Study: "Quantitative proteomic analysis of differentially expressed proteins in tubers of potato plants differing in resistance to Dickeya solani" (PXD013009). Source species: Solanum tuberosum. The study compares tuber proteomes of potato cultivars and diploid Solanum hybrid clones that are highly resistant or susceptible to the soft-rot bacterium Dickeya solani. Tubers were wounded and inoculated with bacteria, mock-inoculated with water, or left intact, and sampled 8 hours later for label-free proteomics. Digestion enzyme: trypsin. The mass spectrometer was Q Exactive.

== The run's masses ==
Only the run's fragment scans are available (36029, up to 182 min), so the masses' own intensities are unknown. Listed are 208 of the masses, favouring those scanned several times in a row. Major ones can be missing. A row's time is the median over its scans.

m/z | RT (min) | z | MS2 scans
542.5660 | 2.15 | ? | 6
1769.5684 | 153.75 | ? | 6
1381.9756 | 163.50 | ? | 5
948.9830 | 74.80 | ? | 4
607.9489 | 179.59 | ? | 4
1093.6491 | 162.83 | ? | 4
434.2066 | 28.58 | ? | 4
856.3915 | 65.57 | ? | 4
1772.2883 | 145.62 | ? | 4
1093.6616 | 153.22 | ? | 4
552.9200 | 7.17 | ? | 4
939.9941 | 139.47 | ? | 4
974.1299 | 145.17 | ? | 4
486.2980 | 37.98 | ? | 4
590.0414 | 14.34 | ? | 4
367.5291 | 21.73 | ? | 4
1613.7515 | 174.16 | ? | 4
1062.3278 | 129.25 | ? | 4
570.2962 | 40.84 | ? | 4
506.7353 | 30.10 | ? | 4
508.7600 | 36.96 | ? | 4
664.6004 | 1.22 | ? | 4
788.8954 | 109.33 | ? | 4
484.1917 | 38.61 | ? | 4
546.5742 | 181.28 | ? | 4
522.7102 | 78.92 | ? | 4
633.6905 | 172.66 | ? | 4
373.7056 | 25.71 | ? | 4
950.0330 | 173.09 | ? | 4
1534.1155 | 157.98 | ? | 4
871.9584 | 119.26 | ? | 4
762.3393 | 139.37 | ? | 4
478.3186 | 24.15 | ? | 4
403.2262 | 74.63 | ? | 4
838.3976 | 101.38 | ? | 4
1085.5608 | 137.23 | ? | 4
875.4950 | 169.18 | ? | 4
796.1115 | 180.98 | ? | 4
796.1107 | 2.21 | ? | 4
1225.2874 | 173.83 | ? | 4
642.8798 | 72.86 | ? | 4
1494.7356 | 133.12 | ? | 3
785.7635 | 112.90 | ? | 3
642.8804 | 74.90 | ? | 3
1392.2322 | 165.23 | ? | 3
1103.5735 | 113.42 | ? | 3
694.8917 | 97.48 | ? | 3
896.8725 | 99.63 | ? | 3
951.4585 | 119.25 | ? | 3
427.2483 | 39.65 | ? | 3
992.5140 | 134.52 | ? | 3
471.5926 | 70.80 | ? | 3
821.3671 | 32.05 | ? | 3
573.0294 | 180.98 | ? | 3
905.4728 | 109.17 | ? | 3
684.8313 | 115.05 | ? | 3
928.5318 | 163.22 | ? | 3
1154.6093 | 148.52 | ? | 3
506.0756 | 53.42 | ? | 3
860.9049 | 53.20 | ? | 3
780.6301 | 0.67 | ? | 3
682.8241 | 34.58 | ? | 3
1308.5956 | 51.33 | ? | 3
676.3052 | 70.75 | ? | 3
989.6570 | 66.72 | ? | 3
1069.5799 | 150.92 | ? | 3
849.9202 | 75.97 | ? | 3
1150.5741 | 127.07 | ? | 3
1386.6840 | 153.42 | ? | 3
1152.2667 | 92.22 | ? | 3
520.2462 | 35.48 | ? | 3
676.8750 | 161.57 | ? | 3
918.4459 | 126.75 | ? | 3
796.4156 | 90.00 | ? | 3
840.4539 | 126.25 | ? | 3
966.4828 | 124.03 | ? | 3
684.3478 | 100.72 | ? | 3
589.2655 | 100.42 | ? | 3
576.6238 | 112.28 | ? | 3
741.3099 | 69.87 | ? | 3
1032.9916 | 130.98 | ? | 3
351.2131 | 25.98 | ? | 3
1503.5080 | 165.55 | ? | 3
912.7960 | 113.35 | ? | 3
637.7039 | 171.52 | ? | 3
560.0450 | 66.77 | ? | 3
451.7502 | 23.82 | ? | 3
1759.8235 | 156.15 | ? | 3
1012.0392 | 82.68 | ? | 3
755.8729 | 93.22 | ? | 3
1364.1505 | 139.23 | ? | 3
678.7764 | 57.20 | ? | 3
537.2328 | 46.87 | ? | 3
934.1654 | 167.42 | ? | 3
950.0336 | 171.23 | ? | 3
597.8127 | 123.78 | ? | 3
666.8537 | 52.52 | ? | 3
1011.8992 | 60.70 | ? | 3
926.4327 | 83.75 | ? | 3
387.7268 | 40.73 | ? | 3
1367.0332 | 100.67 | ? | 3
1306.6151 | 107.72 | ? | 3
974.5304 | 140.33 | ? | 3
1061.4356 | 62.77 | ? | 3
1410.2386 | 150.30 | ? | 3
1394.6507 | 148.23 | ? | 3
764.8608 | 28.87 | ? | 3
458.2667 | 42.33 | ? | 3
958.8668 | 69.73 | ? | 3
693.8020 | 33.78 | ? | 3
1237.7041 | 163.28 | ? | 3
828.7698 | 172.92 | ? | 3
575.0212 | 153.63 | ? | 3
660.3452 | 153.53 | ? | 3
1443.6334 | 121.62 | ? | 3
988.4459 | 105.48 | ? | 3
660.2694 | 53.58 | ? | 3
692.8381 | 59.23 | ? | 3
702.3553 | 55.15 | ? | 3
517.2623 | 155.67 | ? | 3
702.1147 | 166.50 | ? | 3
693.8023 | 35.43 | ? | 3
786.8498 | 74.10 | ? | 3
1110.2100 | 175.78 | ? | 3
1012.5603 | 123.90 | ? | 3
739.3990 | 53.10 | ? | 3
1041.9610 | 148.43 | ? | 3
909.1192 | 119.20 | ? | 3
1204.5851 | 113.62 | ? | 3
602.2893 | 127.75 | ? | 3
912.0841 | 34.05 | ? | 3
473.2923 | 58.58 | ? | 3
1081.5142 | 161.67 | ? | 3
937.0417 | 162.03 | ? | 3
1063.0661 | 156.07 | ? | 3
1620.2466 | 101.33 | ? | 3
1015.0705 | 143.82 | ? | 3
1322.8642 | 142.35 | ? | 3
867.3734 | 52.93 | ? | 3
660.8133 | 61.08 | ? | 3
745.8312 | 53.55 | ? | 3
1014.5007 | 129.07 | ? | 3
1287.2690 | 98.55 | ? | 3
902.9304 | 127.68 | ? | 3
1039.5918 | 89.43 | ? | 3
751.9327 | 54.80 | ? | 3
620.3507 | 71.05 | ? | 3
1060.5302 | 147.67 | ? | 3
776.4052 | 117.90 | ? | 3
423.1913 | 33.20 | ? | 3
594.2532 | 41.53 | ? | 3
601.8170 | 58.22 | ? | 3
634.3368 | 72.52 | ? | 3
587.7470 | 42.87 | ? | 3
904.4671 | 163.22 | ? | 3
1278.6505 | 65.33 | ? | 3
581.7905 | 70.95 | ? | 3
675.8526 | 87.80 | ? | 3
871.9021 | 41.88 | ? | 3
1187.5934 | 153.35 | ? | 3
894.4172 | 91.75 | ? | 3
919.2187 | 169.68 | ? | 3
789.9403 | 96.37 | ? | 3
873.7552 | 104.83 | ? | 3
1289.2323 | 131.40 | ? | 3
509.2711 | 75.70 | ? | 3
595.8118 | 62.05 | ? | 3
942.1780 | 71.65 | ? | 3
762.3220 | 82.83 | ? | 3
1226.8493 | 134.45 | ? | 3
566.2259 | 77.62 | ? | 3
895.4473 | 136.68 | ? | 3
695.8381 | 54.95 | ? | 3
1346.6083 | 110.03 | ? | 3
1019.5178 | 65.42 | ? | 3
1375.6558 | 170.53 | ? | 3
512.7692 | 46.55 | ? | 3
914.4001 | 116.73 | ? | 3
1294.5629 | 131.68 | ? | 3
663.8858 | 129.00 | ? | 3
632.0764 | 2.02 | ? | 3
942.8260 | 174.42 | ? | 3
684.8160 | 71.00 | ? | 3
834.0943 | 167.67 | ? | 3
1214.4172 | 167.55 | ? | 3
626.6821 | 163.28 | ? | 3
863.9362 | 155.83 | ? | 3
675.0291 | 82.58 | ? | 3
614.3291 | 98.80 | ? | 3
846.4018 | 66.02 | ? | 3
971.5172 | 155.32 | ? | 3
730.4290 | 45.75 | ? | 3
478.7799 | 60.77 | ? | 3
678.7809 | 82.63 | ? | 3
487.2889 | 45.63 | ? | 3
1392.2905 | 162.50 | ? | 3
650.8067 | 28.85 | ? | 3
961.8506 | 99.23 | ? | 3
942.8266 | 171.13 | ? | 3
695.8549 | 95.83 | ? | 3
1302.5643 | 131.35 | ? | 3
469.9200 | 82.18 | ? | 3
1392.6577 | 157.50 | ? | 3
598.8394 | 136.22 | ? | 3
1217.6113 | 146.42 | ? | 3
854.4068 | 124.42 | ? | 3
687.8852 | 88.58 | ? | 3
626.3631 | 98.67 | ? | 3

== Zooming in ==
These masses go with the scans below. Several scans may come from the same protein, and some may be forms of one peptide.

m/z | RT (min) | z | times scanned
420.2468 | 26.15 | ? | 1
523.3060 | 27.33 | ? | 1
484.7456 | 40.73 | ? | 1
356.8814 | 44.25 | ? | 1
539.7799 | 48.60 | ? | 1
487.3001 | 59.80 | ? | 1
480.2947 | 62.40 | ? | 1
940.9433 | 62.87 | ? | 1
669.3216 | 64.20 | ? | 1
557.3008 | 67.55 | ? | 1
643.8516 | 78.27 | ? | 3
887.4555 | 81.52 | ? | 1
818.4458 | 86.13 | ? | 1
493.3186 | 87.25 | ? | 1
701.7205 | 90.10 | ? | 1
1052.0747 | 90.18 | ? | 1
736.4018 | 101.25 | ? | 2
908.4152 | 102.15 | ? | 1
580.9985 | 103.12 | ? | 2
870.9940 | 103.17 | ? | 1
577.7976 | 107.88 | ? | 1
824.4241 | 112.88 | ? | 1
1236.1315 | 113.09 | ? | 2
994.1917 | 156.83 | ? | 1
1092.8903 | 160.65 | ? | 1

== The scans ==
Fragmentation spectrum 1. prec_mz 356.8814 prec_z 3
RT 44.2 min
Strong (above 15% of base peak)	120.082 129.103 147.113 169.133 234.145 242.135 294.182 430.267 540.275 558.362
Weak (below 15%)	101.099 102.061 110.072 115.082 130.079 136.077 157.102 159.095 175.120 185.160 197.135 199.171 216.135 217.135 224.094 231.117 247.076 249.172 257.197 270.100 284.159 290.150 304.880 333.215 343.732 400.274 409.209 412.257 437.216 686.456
Interpretation: none found

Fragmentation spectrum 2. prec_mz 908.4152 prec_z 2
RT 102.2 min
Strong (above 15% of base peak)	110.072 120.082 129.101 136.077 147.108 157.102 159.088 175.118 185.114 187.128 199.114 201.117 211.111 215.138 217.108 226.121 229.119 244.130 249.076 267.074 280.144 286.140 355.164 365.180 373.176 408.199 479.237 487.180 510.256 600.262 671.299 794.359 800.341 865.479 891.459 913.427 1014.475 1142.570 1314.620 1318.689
Interpretation: (ac)-SVGSEGDKTLEAIC(mmts)YR
ID confidence: 99%
Annotated peaks: b3 = 286.140, b2-H2O = 211.111, y8 = 1014.475, y1 = 175.118, y5 = 671.299, b2 = 229.119, y7 = 913.427, y3 = 487.180, y6 = 800.341, b4-H2O = 355.164, immonium Y = 136.077, y11 = 1314.620, TL internal = 215.138, DK internal = 244.130, y9 = 1142.570, y14++ = 794.359, b4 = 373.176, y4 = 600.262

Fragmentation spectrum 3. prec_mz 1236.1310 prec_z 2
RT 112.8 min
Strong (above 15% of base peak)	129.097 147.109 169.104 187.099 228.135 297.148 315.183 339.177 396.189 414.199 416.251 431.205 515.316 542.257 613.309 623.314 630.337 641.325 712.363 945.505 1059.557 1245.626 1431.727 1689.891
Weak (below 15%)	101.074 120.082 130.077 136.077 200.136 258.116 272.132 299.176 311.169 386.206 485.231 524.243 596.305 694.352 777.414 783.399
Interpretation: GGLGEQVAASGISVWNPAFDVTPAK
ID confidence: 99%
Annotated peaks: y9 = 945.505, y4 = 416.251, b5-H2O = 396.189, y11 = 1245.626, y10 = 1059.557, b7 = 641.325, b5 = 414.199, y13 = 1431.727, b7-H2O = 623.314, b6 = 542.257, b3 = 228.135, b8 = 712.363, y5 = 515.316, b6-H2O = 524.243, b8-H2O = 694.352, y7 = 777.414, b9 = 783.399, a3 = 200.136, a5 = 386.206, immonium F = 120.082

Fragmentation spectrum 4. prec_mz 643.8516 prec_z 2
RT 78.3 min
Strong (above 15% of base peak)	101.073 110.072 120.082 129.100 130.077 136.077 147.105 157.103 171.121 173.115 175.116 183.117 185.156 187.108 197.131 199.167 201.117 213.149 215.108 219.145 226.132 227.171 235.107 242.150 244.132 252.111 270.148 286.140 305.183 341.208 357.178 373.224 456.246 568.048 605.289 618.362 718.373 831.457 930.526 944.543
Interpretation: DVAAVILGGGEGTK
ID confidence: 90%
Annotated peaks: b3 = 286.140, b4 = 357.178, a2 = 187.108, y7 = 605.289, y9 = 831.457, y8 = 718.373, VAA internal = 242.150, b5 = 456.246, y10 = 930.526, y3 = 305.183

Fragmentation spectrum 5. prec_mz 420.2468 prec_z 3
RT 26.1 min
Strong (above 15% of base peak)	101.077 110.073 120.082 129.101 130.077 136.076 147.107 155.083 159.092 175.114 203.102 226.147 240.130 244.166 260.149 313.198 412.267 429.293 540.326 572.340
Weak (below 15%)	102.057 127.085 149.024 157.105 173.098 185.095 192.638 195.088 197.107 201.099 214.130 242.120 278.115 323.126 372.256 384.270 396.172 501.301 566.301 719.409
Interpretation: GRVVQFAEKPK
ID confidence: 99%
Annotated peaks: immonium F = 120.082, y2 = 244.166, b4 = 412.267, b5 = 540.326, y5 = 572.340, b3 = 313.198, a4 = 384.270, b2 = 214.130, immonium E = 102.057, y4 = 501.301, y6 = 719.409, b3++ = 157.105

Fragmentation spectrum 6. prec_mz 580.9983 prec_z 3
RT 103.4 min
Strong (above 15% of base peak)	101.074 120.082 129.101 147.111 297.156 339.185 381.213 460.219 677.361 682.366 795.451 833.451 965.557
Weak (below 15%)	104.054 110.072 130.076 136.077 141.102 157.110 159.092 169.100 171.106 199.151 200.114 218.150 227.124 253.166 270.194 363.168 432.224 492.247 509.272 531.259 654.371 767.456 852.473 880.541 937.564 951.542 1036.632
Interpretation: LRWPELIGVPAQYAK
ID confidence: 99%
Annotated peaks: y6 = 677.361, b6 = 795.451, b8 = 965.557, b5 = 682.366, PAQ internal = 297.156, y1-H2O = 129.101, y8 = 833.451, y3 = 381.213, y6++ = 339.185, y1 = 147.111, PAQY internal = 460.219, a6 = 767.456, immonium W = 159.092, PAQYA internal = 531.259, y4 = 509.272, b2-NH3 = 253.166, immonium Y = 136.077, b2 = 270.194, y4-NH3 = 492.247, a5 = 654.371, a8 = 937.564, y2 = 218.150, AQY internal = 363.168

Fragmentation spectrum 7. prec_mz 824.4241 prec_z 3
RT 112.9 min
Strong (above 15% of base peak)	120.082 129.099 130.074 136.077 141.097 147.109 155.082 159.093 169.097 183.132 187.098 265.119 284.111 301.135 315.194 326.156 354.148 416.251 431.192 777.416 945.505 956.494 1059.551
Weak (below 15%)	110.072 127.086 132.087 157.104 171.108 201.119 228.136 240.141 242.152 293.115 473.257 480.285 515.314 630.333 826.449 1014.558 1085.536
The same neutral mass as scan 3, at another charge and at about the same time. Shared peaks include that scan's b3, y4, y5, y7, y9 and y10.
Interpretation: GGLGEQVAASGISVWNPAFDVTPAK
ID confidence: 90%
Annotated peaks: immonium W = 159.093, y9 = 945.505, immonium F = 120.082, y4 = 416.251, PAFD internal = 431.192, y10 = 1059.551, y7 = 777.416, y19-H2O++ = 956.494, VAA internal = 242.152, y21-NH3++ = 1085.536, b3 = 228.136, y9++ = 473.257, y5 = 515.314

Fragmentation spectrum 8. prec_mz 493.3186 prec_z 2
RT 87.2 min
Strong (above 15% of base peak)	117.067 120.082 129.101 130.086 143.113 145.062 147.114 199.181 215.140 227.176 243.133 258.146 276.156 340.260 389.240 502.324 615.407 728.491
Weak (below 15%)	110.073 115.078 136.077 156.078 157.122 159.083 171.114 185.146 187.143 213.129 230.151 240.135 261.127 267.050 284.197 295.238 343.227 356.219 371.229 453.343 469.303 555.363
Interpretation: SGIIIILEK
ID confidence: 99%
Annotated peaks: II internal = 227.176, b3 = 258.146, II-CO internal = 199.181, y3 = 389.240, y5 = 615.407, y6 = 728.491, III internal = 340.260, y4 = 502.324, y2 = 276.156, y1 = 147.114, y1-H2O = 129.101, b2 = 145.062, a2 = 117.067, LE-CO internal = 215.140, y1-NH3 = 130.086, LE internal = 243.133, ILE internal = 356.219, b3-H2O = 240.135, b4 = 371.229, IILE internal = 469.303, a3 = 230.151, IIII internal = 453.343, GII internal = 284.197, GI internal = 171.114

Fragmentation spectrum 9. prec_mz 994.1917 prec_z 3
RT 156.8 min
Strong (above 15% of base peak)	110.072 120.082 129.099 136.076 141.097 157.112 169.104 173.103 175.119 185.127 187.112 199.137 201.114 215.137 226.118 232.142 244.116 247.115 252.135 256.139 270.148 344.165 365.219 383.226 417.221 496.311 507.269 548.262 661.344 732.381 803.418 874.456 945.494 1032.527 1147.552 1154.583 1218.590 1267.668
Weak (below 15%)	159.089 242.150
Interpretation: LTAFELVHENIPATLIADSAAAALMNAGR
ID confidence: 99%
Annotated peaks: b11 = 1267.668, y9 = 874.456, y8 = 803.418, y7 = 732.381, y5 = 548.262, y6 = 661.344, immonium F = 120.082, y13 = 1218.590, y4 = 417.221, y12 = 1147.552, b2 = 215.137, b10 = 1154.583, IPAT internal = 383.226, y11 = 1032.527, y1 = 175.119, y10 = 945.494, IA internal = 185.127, immonium H = 110.072, PATLI internal = 496.311, y2 = 232.142

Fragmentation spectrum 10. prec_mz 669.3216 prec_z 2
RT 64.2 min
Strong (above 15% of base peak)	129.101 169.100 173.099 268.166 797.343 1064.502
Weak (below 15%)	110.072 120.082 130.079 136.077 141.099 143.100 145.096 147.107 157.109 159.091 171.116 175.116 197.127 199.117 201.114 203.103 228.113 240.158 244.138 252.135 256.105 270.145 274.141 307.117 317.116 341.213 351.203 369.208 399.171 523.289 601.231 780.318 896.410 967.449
Interpretation: TATPAVPVGGC(mmts)YR
ID confidence: 99%
Annotated peaks: y7 = 797.343, y10 = 1064.502, PAV internal = 268.166, a2 = 145.096, ATP-H2O internal = 252.135, ATP internal = 270.145, immonium Y = 136.077, y8 = 896.410, y5 = 601.231, y9 = 967.449, y1 = 175.116, b3 = 274.141, y1-H2O = 157.109, y7++ = 399.171, y7-NH3 = 780.318, VP internal = 197.127, b6-H2O = 523.289

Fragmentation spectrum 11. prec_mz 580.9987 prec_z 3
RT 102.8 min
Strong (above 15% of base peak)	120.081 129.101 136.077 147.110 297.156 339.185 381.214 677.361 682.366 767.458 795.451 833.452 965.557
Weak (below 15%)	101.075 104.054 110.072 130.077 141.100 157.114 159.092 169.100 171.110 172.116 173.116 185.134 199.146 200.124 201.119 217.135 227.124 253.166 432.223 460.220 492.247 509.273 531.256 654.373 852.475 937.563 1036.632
Same precursor as scan 6. Shared peaks include that scan's b6, b8, y1, y3, y4, y6, y6++ and y8.
Interpretation: LRWPELIGVPAQYAK
ID confidence: 99%
Annotated peaks: y6 = 677.361, b5 = 682.366, b6 = 795.451, b8 = 965.557, PAQ internal = 297.156, y1-H2O = 129.101, y8 = 833.452, y6++ = 339.185, y1 = 147.110, y3 = 381.214, immonium Y = 136.077, a6 = 767.458, immonium W = 159.092, PAQY internal = 460.220, PAQYA internal = 531.256, y4 = 509.273, b2-NH3 = 253.166, a8 = 937.563, y4-NH3 = 492.247, a5 = 654.373

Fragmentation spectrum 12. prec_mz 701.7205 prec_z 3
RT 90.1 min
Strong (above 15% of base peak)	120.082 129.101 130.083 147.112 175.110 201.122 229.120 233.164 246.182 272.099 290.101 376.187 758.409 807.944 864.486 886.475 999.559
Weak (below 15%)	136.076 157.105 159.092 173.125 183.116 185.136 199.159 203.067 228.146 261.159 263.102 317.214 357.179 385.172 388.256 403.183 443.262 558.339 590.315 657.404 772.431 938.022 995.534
Interpretation: LDFLVSSRPTAVNLSDAAVK
ID confidence: 99%
Annotated peaks: immonium F = 120.082, y16++ = 807.944, b3 = 376.187, y15++ = 758.409, b2 = 229.120, y1 = 147.112, a2 = 201.122, y1-H2O = 129.101, FL-CO internal = 233.164, y2 = 246.182, y17++ = 864.486, y4 = 388.256, FL internal = 261.159, SD internal = 203.067, y18++ = 938.022, DAAV internal = 357.179, y19++ = 995.534, y6 = 590.315, DF internal = 263.102

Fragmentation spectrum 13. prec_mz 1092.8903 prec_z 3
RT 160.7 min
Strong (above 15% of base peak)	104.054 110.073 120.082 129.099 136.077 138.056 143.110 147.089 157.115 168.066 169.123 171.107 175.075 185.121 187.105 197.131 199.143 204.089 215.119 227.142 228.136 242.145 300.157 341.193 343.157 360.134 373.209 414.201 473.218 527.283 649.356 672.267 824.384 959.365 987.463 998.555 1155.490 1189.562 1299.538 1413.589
Interpretation: GIIEKENTLIADVQIILNGSPVTADFSC(mmts)NR
ID confidence: 60%
Not ruled out: something else (40%)
Annotated peaks: y10 = 1155.490, y5 = 672.267, IAD internal = 300.157, immonium F = 120.082, y12 = 1299.538, b9 = 998.555, y13 = 1413.589, b12++ = 649.356, y8 = 959.365, ADVQ internal = 414.201

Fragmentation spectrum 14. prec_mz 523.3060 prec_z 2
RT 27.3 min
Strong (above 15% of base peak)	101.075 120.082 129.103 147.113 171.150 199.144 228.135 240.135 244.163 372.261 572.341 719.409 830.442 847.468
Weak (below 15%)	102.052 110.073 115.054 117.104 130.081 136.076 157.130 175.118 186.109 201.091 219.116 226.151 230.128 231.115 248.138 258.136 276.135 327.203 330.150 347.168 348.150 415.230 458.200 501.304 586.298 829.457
Against scan 5, the neutral mass is about 213.12 Da lighter. Recurring here: scan 5's y2, y4, y5 and y6. Shifted by that mass: that scan's b4 to 199.144 (b2 here), b5 to 327.203 (b3 here).
Interpretation: VVQFAEKPK
ID confidence: 99%
Annotated peaks: y1-H2O = 129.103, a2 = 171.150, y6 = 719.409, y2 = 244.163, b2 = 199.144, y5 = 572.341, y7 = 847.468, y7-NH3 = 830.442, y1 = 147.113, y3 = 372.261, VQ internal = 228.135, immonium F = 120.082, b3 = 327.203, y7-H2O++ = 415.230, y4 = 501.304, QF-CO internal = 248.138, QF internal = 276.135, y7-H2O = 829.457

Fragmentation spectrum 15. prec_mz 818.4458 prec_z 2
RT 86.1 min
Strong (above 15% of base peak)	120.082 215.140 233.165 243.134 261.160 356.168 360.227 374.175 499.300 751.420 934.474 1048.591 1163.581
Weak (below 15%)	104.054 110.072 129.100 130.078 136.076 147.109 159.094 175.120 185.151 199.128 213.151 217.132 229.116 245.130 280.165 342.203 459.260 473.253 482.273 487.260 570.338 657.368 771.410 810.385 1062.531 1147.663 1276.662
Interpretation: IFVLTQYNSAPLNR
ID confidence: 99%
Annotated peaks: b2 = 261.160, immonium F = 120.082, y4 = 499.300, a2 = 233.165, y8 = 934.474, y10 = 1163.581, b3 = 360.227, y1 = 175.120, y7 = 771.410, y9 = 1062.531, y11 = 1276.662, y6 = 657.368, y4-NH3 = 482.273, y5 = 570.338, immonium Y = 136.076

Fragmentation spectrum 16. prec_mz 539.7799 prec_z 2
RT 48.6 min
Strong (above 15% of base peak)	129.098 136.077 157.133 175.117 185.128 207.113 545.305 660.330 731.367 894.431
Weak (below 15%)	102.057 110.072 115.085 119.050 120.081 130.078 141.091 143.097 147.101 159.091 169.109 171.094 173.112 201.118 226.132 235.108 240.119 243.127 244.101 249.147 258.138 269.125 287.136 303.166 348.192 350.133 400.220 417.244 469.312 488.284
Interpretation: ALYADGALER
ID confidence: 99%
Annotated peaks: immonium Y = 136.077, a2 = 157.133, y5 = 545.305, y7 = 731.367, y8 = 894.431, y6 = 660.330, b2 = 185.128, y1 = 175.117, YA-CO internal = 207.113, YA internal = 235.108, b3 = 348.192, y3 = 417.244, y2-NH3 = 287.136, y3-NH3 = 400.220, y4 = 488.284, YAD internal = 350.133

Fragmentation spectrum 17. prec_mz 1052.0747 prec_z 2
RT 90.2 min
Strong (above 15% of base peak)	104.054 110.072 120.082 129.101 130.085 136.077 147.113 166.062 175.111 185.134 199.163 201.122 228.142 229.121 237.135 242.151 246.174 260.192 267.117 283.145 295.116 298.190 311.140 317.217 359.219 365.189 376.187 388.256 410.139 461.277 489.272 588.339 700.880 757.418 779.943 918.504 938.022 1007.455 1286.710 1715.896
The same neutral mass as scan 12, at another charge and at about the same time. Recurring here: that scan's b2, b3, y1, y4 and y18++.
Interpretation: LDFLVSSRPTAVNLSDAAVK
ID confidence: 99%
Annotated peaks: y1 = 147.113, y1-H2O = 129.101, b3 = 376.187, immonium F = 120.082, y4 = 388.256, b2 = 229.121, y1-NH3 = 130.085, a2 = 201.122, y3 = 317.217, y18++ = 938.022, b4 = 489.272, b8 = 918.504, AAV internal = 242.151, b12 = 1286.710, b16 = 1715.896, b5 = 588.339, b13++ = 700.880, b14++ = 757.418, a4 = 461.277

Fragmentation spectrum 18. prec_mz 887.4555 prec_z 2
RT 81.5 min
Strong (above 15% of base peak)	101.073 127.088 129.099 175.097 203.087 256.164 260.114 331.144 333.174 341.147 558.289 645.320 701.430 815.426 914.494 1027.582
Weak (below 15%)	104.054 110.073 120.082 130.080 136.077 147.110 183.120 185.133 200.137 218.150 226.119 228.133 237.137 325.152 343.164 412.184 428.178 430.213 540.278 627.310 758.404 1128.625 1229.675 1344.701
Interpretation: AMQVDTTLVGLSPQDAK
ID confidence: 99%
Annotated peaks: y5 = 558.289, y8 = 815.426, b3 = 331.144, y6 = 645.320, y9 = 914.494, PQD internal = 341.147, b2 = 203.087, y3 = 333.174, y10 = 1027.582, y13 = 1344.701, PQ internal = 226.119, PQDA internal = 412.184, y2 = 218.150, y7 = 758.404, SPQD internal = 428.178, y11 = 1128.625, QVD internal = 343.164, y5-H2O = 540.278, b4 = 430.213, y12 = 1229.675, QV internal = 228.133, immonium M = 104.054, y6-H2O = 627.310

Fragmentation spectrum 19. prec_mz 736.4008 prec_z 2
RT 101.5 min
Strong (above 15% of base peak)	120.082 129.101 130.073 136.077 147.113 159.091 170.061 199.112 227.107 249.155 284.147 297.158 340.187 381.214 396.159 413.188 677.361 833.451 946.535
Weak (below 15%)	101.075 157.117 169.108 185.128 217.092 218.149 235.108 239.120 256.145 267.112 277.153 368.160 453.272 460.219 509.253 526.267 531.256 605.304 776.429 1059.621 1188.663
Against scan 6, the neutral mass is about 269.19 Da lighter. The peaks in common include that scan's y1, y2, y3, y6 and y8. Shifted by that mass: that scan's b6 to 526.267 (b4 here).
Interpretation: WPELIGVPAQYAK
ID confidence: 99%
Annotated peaks: y6 = 677.361, immonium Y = 136.077, y8 = 833.451, immonium W = 159.091, PEL internal = 340.187, PAQ internal = 297.158, y1-H2O = 129.101, y9 = 946.535, y3 = 381.214, y1 = 147.113, y2 = 218.149, y10 = 1059.621, PAQY internal = 460.219, a2 = 256.145, PAQYA internal = 531.256, PELI internal = 453.272, YA internal = 235.108, y7 = 776.429, b4 = 526.267, y11 = 1188.663

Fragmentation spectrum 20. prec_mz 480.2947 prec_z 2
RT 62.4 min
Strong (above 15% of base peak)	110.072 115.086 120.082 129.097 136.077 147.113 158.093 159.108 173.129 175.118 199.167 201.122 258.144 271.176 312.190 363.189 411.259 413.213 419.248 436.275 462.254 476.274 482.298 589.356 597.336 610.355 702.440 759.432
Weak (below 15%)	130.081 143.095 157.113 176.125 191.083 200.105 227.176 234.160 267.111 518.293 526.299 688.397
Interpretation: SGIIIISEK
ID confidence: 90%
Annotated peaks: b3 = 258.144, y3 = 363.189, y6 = 702.440, y5 = 589.356, y1 = 147.113, y4 = 476.274

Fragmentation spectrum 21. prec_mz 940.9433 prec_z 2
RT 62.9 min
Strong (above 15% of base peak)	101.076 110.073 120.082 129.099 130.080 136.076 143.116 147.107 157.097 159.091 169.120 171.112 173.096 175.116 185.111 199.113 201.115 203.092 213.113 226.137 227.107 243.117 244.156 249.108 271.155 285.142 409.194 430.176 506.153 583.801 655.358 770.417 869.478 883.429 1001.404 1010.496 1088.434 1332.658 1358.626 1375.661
Interpretation: DGVQEADRPEEGFYIR
ID confidence: 90%
Annotated peaks: y1 = 175.116, immonium Y = 136.076, immonium F = 120.082, y15++ = 883.429, y9++ = 583.801, y8 = 1010.496, y5 = 655.358

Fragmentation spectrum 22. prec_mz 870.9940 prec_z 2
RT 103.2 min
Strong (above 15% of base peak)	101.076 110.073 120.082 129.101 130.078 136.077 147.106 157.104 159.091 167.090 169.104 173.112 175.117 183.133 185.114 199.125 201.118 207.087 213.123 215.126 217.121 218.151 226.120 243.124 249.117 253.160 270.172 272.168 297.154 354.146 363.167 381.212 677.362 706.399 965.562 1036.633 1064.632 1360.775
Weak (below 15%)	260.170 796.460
Same neutral mass as scan 6, at another charge and at about the same time. The peaks in common include that scan's b8, y2, y3 and y6.
Interpretation: LRWPELIGVPAQYAK
ID confidence: 90%
Annotated peaks: y1-H2O = 129.101, immonium Y = 136.077, b9 = 1064.632, y6 = 677.362, a9 = 1036.633, y2 = 218.151, y3 = 381.212, AQY internal = 363.167, b8 = 965.562, immonium W = 159.091, b12 = 1360.775

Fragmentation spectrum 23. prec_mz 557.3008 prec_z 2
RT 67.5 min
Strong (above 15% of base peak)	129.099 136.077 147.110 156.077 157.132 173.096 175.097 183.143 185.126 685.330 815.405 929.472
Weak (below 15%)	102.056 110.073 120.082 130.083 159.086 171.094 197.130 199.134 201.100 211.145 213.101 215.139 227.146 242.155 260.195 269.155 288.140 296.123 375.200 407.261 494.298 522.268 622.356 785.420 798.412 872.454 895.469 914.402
Interpretation: AIGSYGASFIK
ID confidence: 99%
Annotated peaks: a2 = 157.132, y9 = 929.472, b2 = 185.126, immonium Y = 136.077, immonium F = 120.082, y6 = 622.356, y2 = 260.195, y7 = 785.420, y4 = 494.298, y3 = 407.261, y8 = 872.454

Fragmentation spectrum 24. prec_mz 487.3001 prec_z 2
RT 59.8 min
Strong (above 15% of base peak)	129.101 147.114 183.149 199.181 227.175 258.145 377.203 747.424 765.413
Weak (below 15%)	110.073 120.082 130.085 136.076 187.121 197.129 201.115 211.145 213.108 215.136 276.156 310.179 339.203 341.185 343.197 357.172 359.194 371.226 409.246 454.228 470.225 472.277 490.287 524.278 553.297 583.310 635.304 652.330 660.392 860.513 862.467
Interpretation: LISGIITEK
ID confidence: 99%
Annotated peaks: a2 = 199.181, y7 = 747.424, y3 = 377.203, y2-H2O = 258.145, y1-H2O = 129.101, y1 = 147.114, b2 = 227.175, y4 = 490.287, y1-NH3 = 130.085, y2 = 276.156, b4 = 371.226, y6 = 660.392, y4-H2O = 472.277, y8 = 860.513, y3-H2O = 359.194

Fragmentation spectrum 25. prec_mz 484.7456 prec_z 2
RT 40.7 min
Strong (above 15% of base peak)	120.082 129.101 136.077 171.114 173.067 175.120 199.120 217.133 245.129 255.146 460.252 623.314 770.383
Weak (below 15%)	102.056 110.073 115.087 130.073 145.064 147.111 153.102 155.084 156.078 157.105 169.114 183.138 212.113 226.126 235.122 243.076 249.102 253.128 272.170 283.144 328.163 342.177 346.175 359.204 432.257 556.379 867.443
Interpretation: TPFYTSPR
ID confidence: 99%
Annotated peaks: y5 = 623.314, y6 = 770.383, immonium F = 120.082, y4 = 460.252, PF-CO internal = 217.133, a2 = 171.114, immonium Y = 136.077, y2-NH3 = 255.146, PF internal = 245.129, y1 = 175.120, y7 = 867.443, y3 = 359.204, y2 = 272.170, b3 = 346.175, y3-NH3 = 342.177, b3-H2O = 328.163

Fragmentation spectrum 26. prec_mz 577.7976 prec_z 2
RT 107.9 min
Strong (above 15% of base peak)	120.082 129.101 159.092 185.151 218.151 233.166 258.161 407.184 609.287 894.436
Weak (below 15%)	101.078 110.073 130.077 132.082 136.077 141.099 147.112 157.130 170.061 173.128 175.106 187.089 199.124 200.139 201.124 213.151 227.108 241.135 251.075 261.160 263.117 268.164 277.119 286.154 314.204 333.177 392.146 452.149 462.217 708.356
Interpretation: FIWVFEDAK
ID confidence: 99%
Annotated peaks: immonium F = 120.082, a2 = 233.166, immonium W = 159.092, y1-H2O = 129.101, y5 = 609.287, y2 = 218.151, y7 = 894.436, WV-CO internal = 258.161, y6 = 708.356, y3 = 333.177, y1 = 147.112, y2-NH3 = 201.124, FED internal = 392.146, WV internal = 286.154, b2 = 261.160, y4 = 462.217, FE internal = 277.119, y2-H2O = 200.139

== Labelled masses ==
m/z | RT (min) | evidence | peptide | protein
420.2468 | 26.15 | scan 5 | GRVVQFAEKPK | AGPS1
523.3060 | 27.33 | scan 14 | VVQFAEKPK | AGPS1
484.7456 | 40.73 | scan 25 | TPFYTSPR | AGPS1
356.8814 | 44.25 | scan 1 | no label | -
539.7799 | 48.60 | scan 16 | ALYADGALER | Methylthioribose-1-phosphate isomerase (A0ABQ7U2J9)
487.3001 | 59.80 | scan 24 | LISGIITEK | Methylthioribose-1-phosphate isomerase (A0ABQ7U2J9)
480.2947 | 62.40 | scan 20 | SGIIIISEK | a variant or close relative of AGPS1
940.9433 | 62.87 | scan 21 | DGVQEADRPEEGFYIR | AGPS1
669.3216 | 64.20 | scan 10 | TATPAVPVGGC(mmts)YR | AGPS1
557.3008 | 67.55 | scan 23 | AIGSYGASFIK | Methylthioribose-1-phosphate isomerase (A0ABQ7U2J9)
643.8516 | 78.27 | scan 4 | DVAAVILGGGEGTK | AGPS1
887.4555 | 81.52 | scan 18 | AMQVDTTLVGLSPQDAK | AGPS1
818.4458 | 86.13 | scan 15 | IFVLTQYNSAPLNR | AGPS1
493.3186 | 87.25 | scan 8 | SGIIIILEK | AGPS1
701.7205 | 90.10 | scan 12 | LDFLVSSRPTAVNLSDAAVK | Methylthioribose-1-phosphate isomerase (A0ABQ7U2J9)
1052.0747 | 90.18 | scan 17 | LDFLVSSRPTAVNLSDAAVK | Methylthioribose-1-phosphate isomerase (A0ABQ7U2J9)
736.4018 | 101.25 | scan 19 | WPELIGVPAQYAK | PIN-I protein (A0ABQ7TWQ6)
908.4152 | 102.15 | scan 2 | (ac)-SVGSEGDKTLEAIC(mmts)YR | Methylthioribose-1-phosphate isomerase (A0ABQ7U2J9)
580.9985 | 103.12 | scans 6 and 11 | LRWPELIGVPAQYAK | PIN-I protein (A0ABQ7TWQ6)
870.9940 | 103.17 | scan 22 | LRWPELIGVPAQYAK | PIN-I protein (A0ABQ7TWQ6)
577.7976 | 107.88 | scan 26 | FIWVFEDAK | AGPS1
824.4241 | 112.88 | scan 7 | GGLGEQVAASGISVWNPAFDVTPAK | Methylthioribose-1-phosphate isomerase (A0ABQ7U2J9)
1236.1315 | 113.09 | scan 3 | GGLGEQVAASGISVWNPAFDVTPAK | Methylthioribose-1-phosphate isomerase (A0ABQ7U2J9)
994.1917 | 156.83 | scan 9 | LTAFELVHENIPATLIADSAAAALMNAGR | Methylthioribose-1-phosphate isomerase (A0ABQ7U2J9)
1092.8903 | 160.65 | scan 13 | GIIEKENTLIADVQIILNGSPVTADFSC(mmts)NR (uncertain) | PIN-I protein (A0ABQ7TWQ6), if the peptide is right

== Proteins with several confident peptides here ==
- Scans 2, 3, 7, 9, 12, 16, 17, 23 and 24: 7 peptides of Methylthioribose-1-phosphate isomerase (KY290_033736, A0ABQ7U2J9). These scans cover residues 2-17, 92-111, 150-160, 194-203, 218-246 and 317-350 of its 374 residues.
- Scans 4, 5, 8, 10, 14, 15, 18, 20, 21, 25 and 26: 11 peptides of Glucose-1-phosphate adenylyltransferase large subunit 1 (AGPS1, Q00081) or of its close relatives.
- Scans 6, 11, 19 and 22: 2 peptides of PIN-I protein (KY290_037635, A0ABQ7TWQ6). These scans cover residues 45-59 of its 107 residues. Scan 13 may belong here too.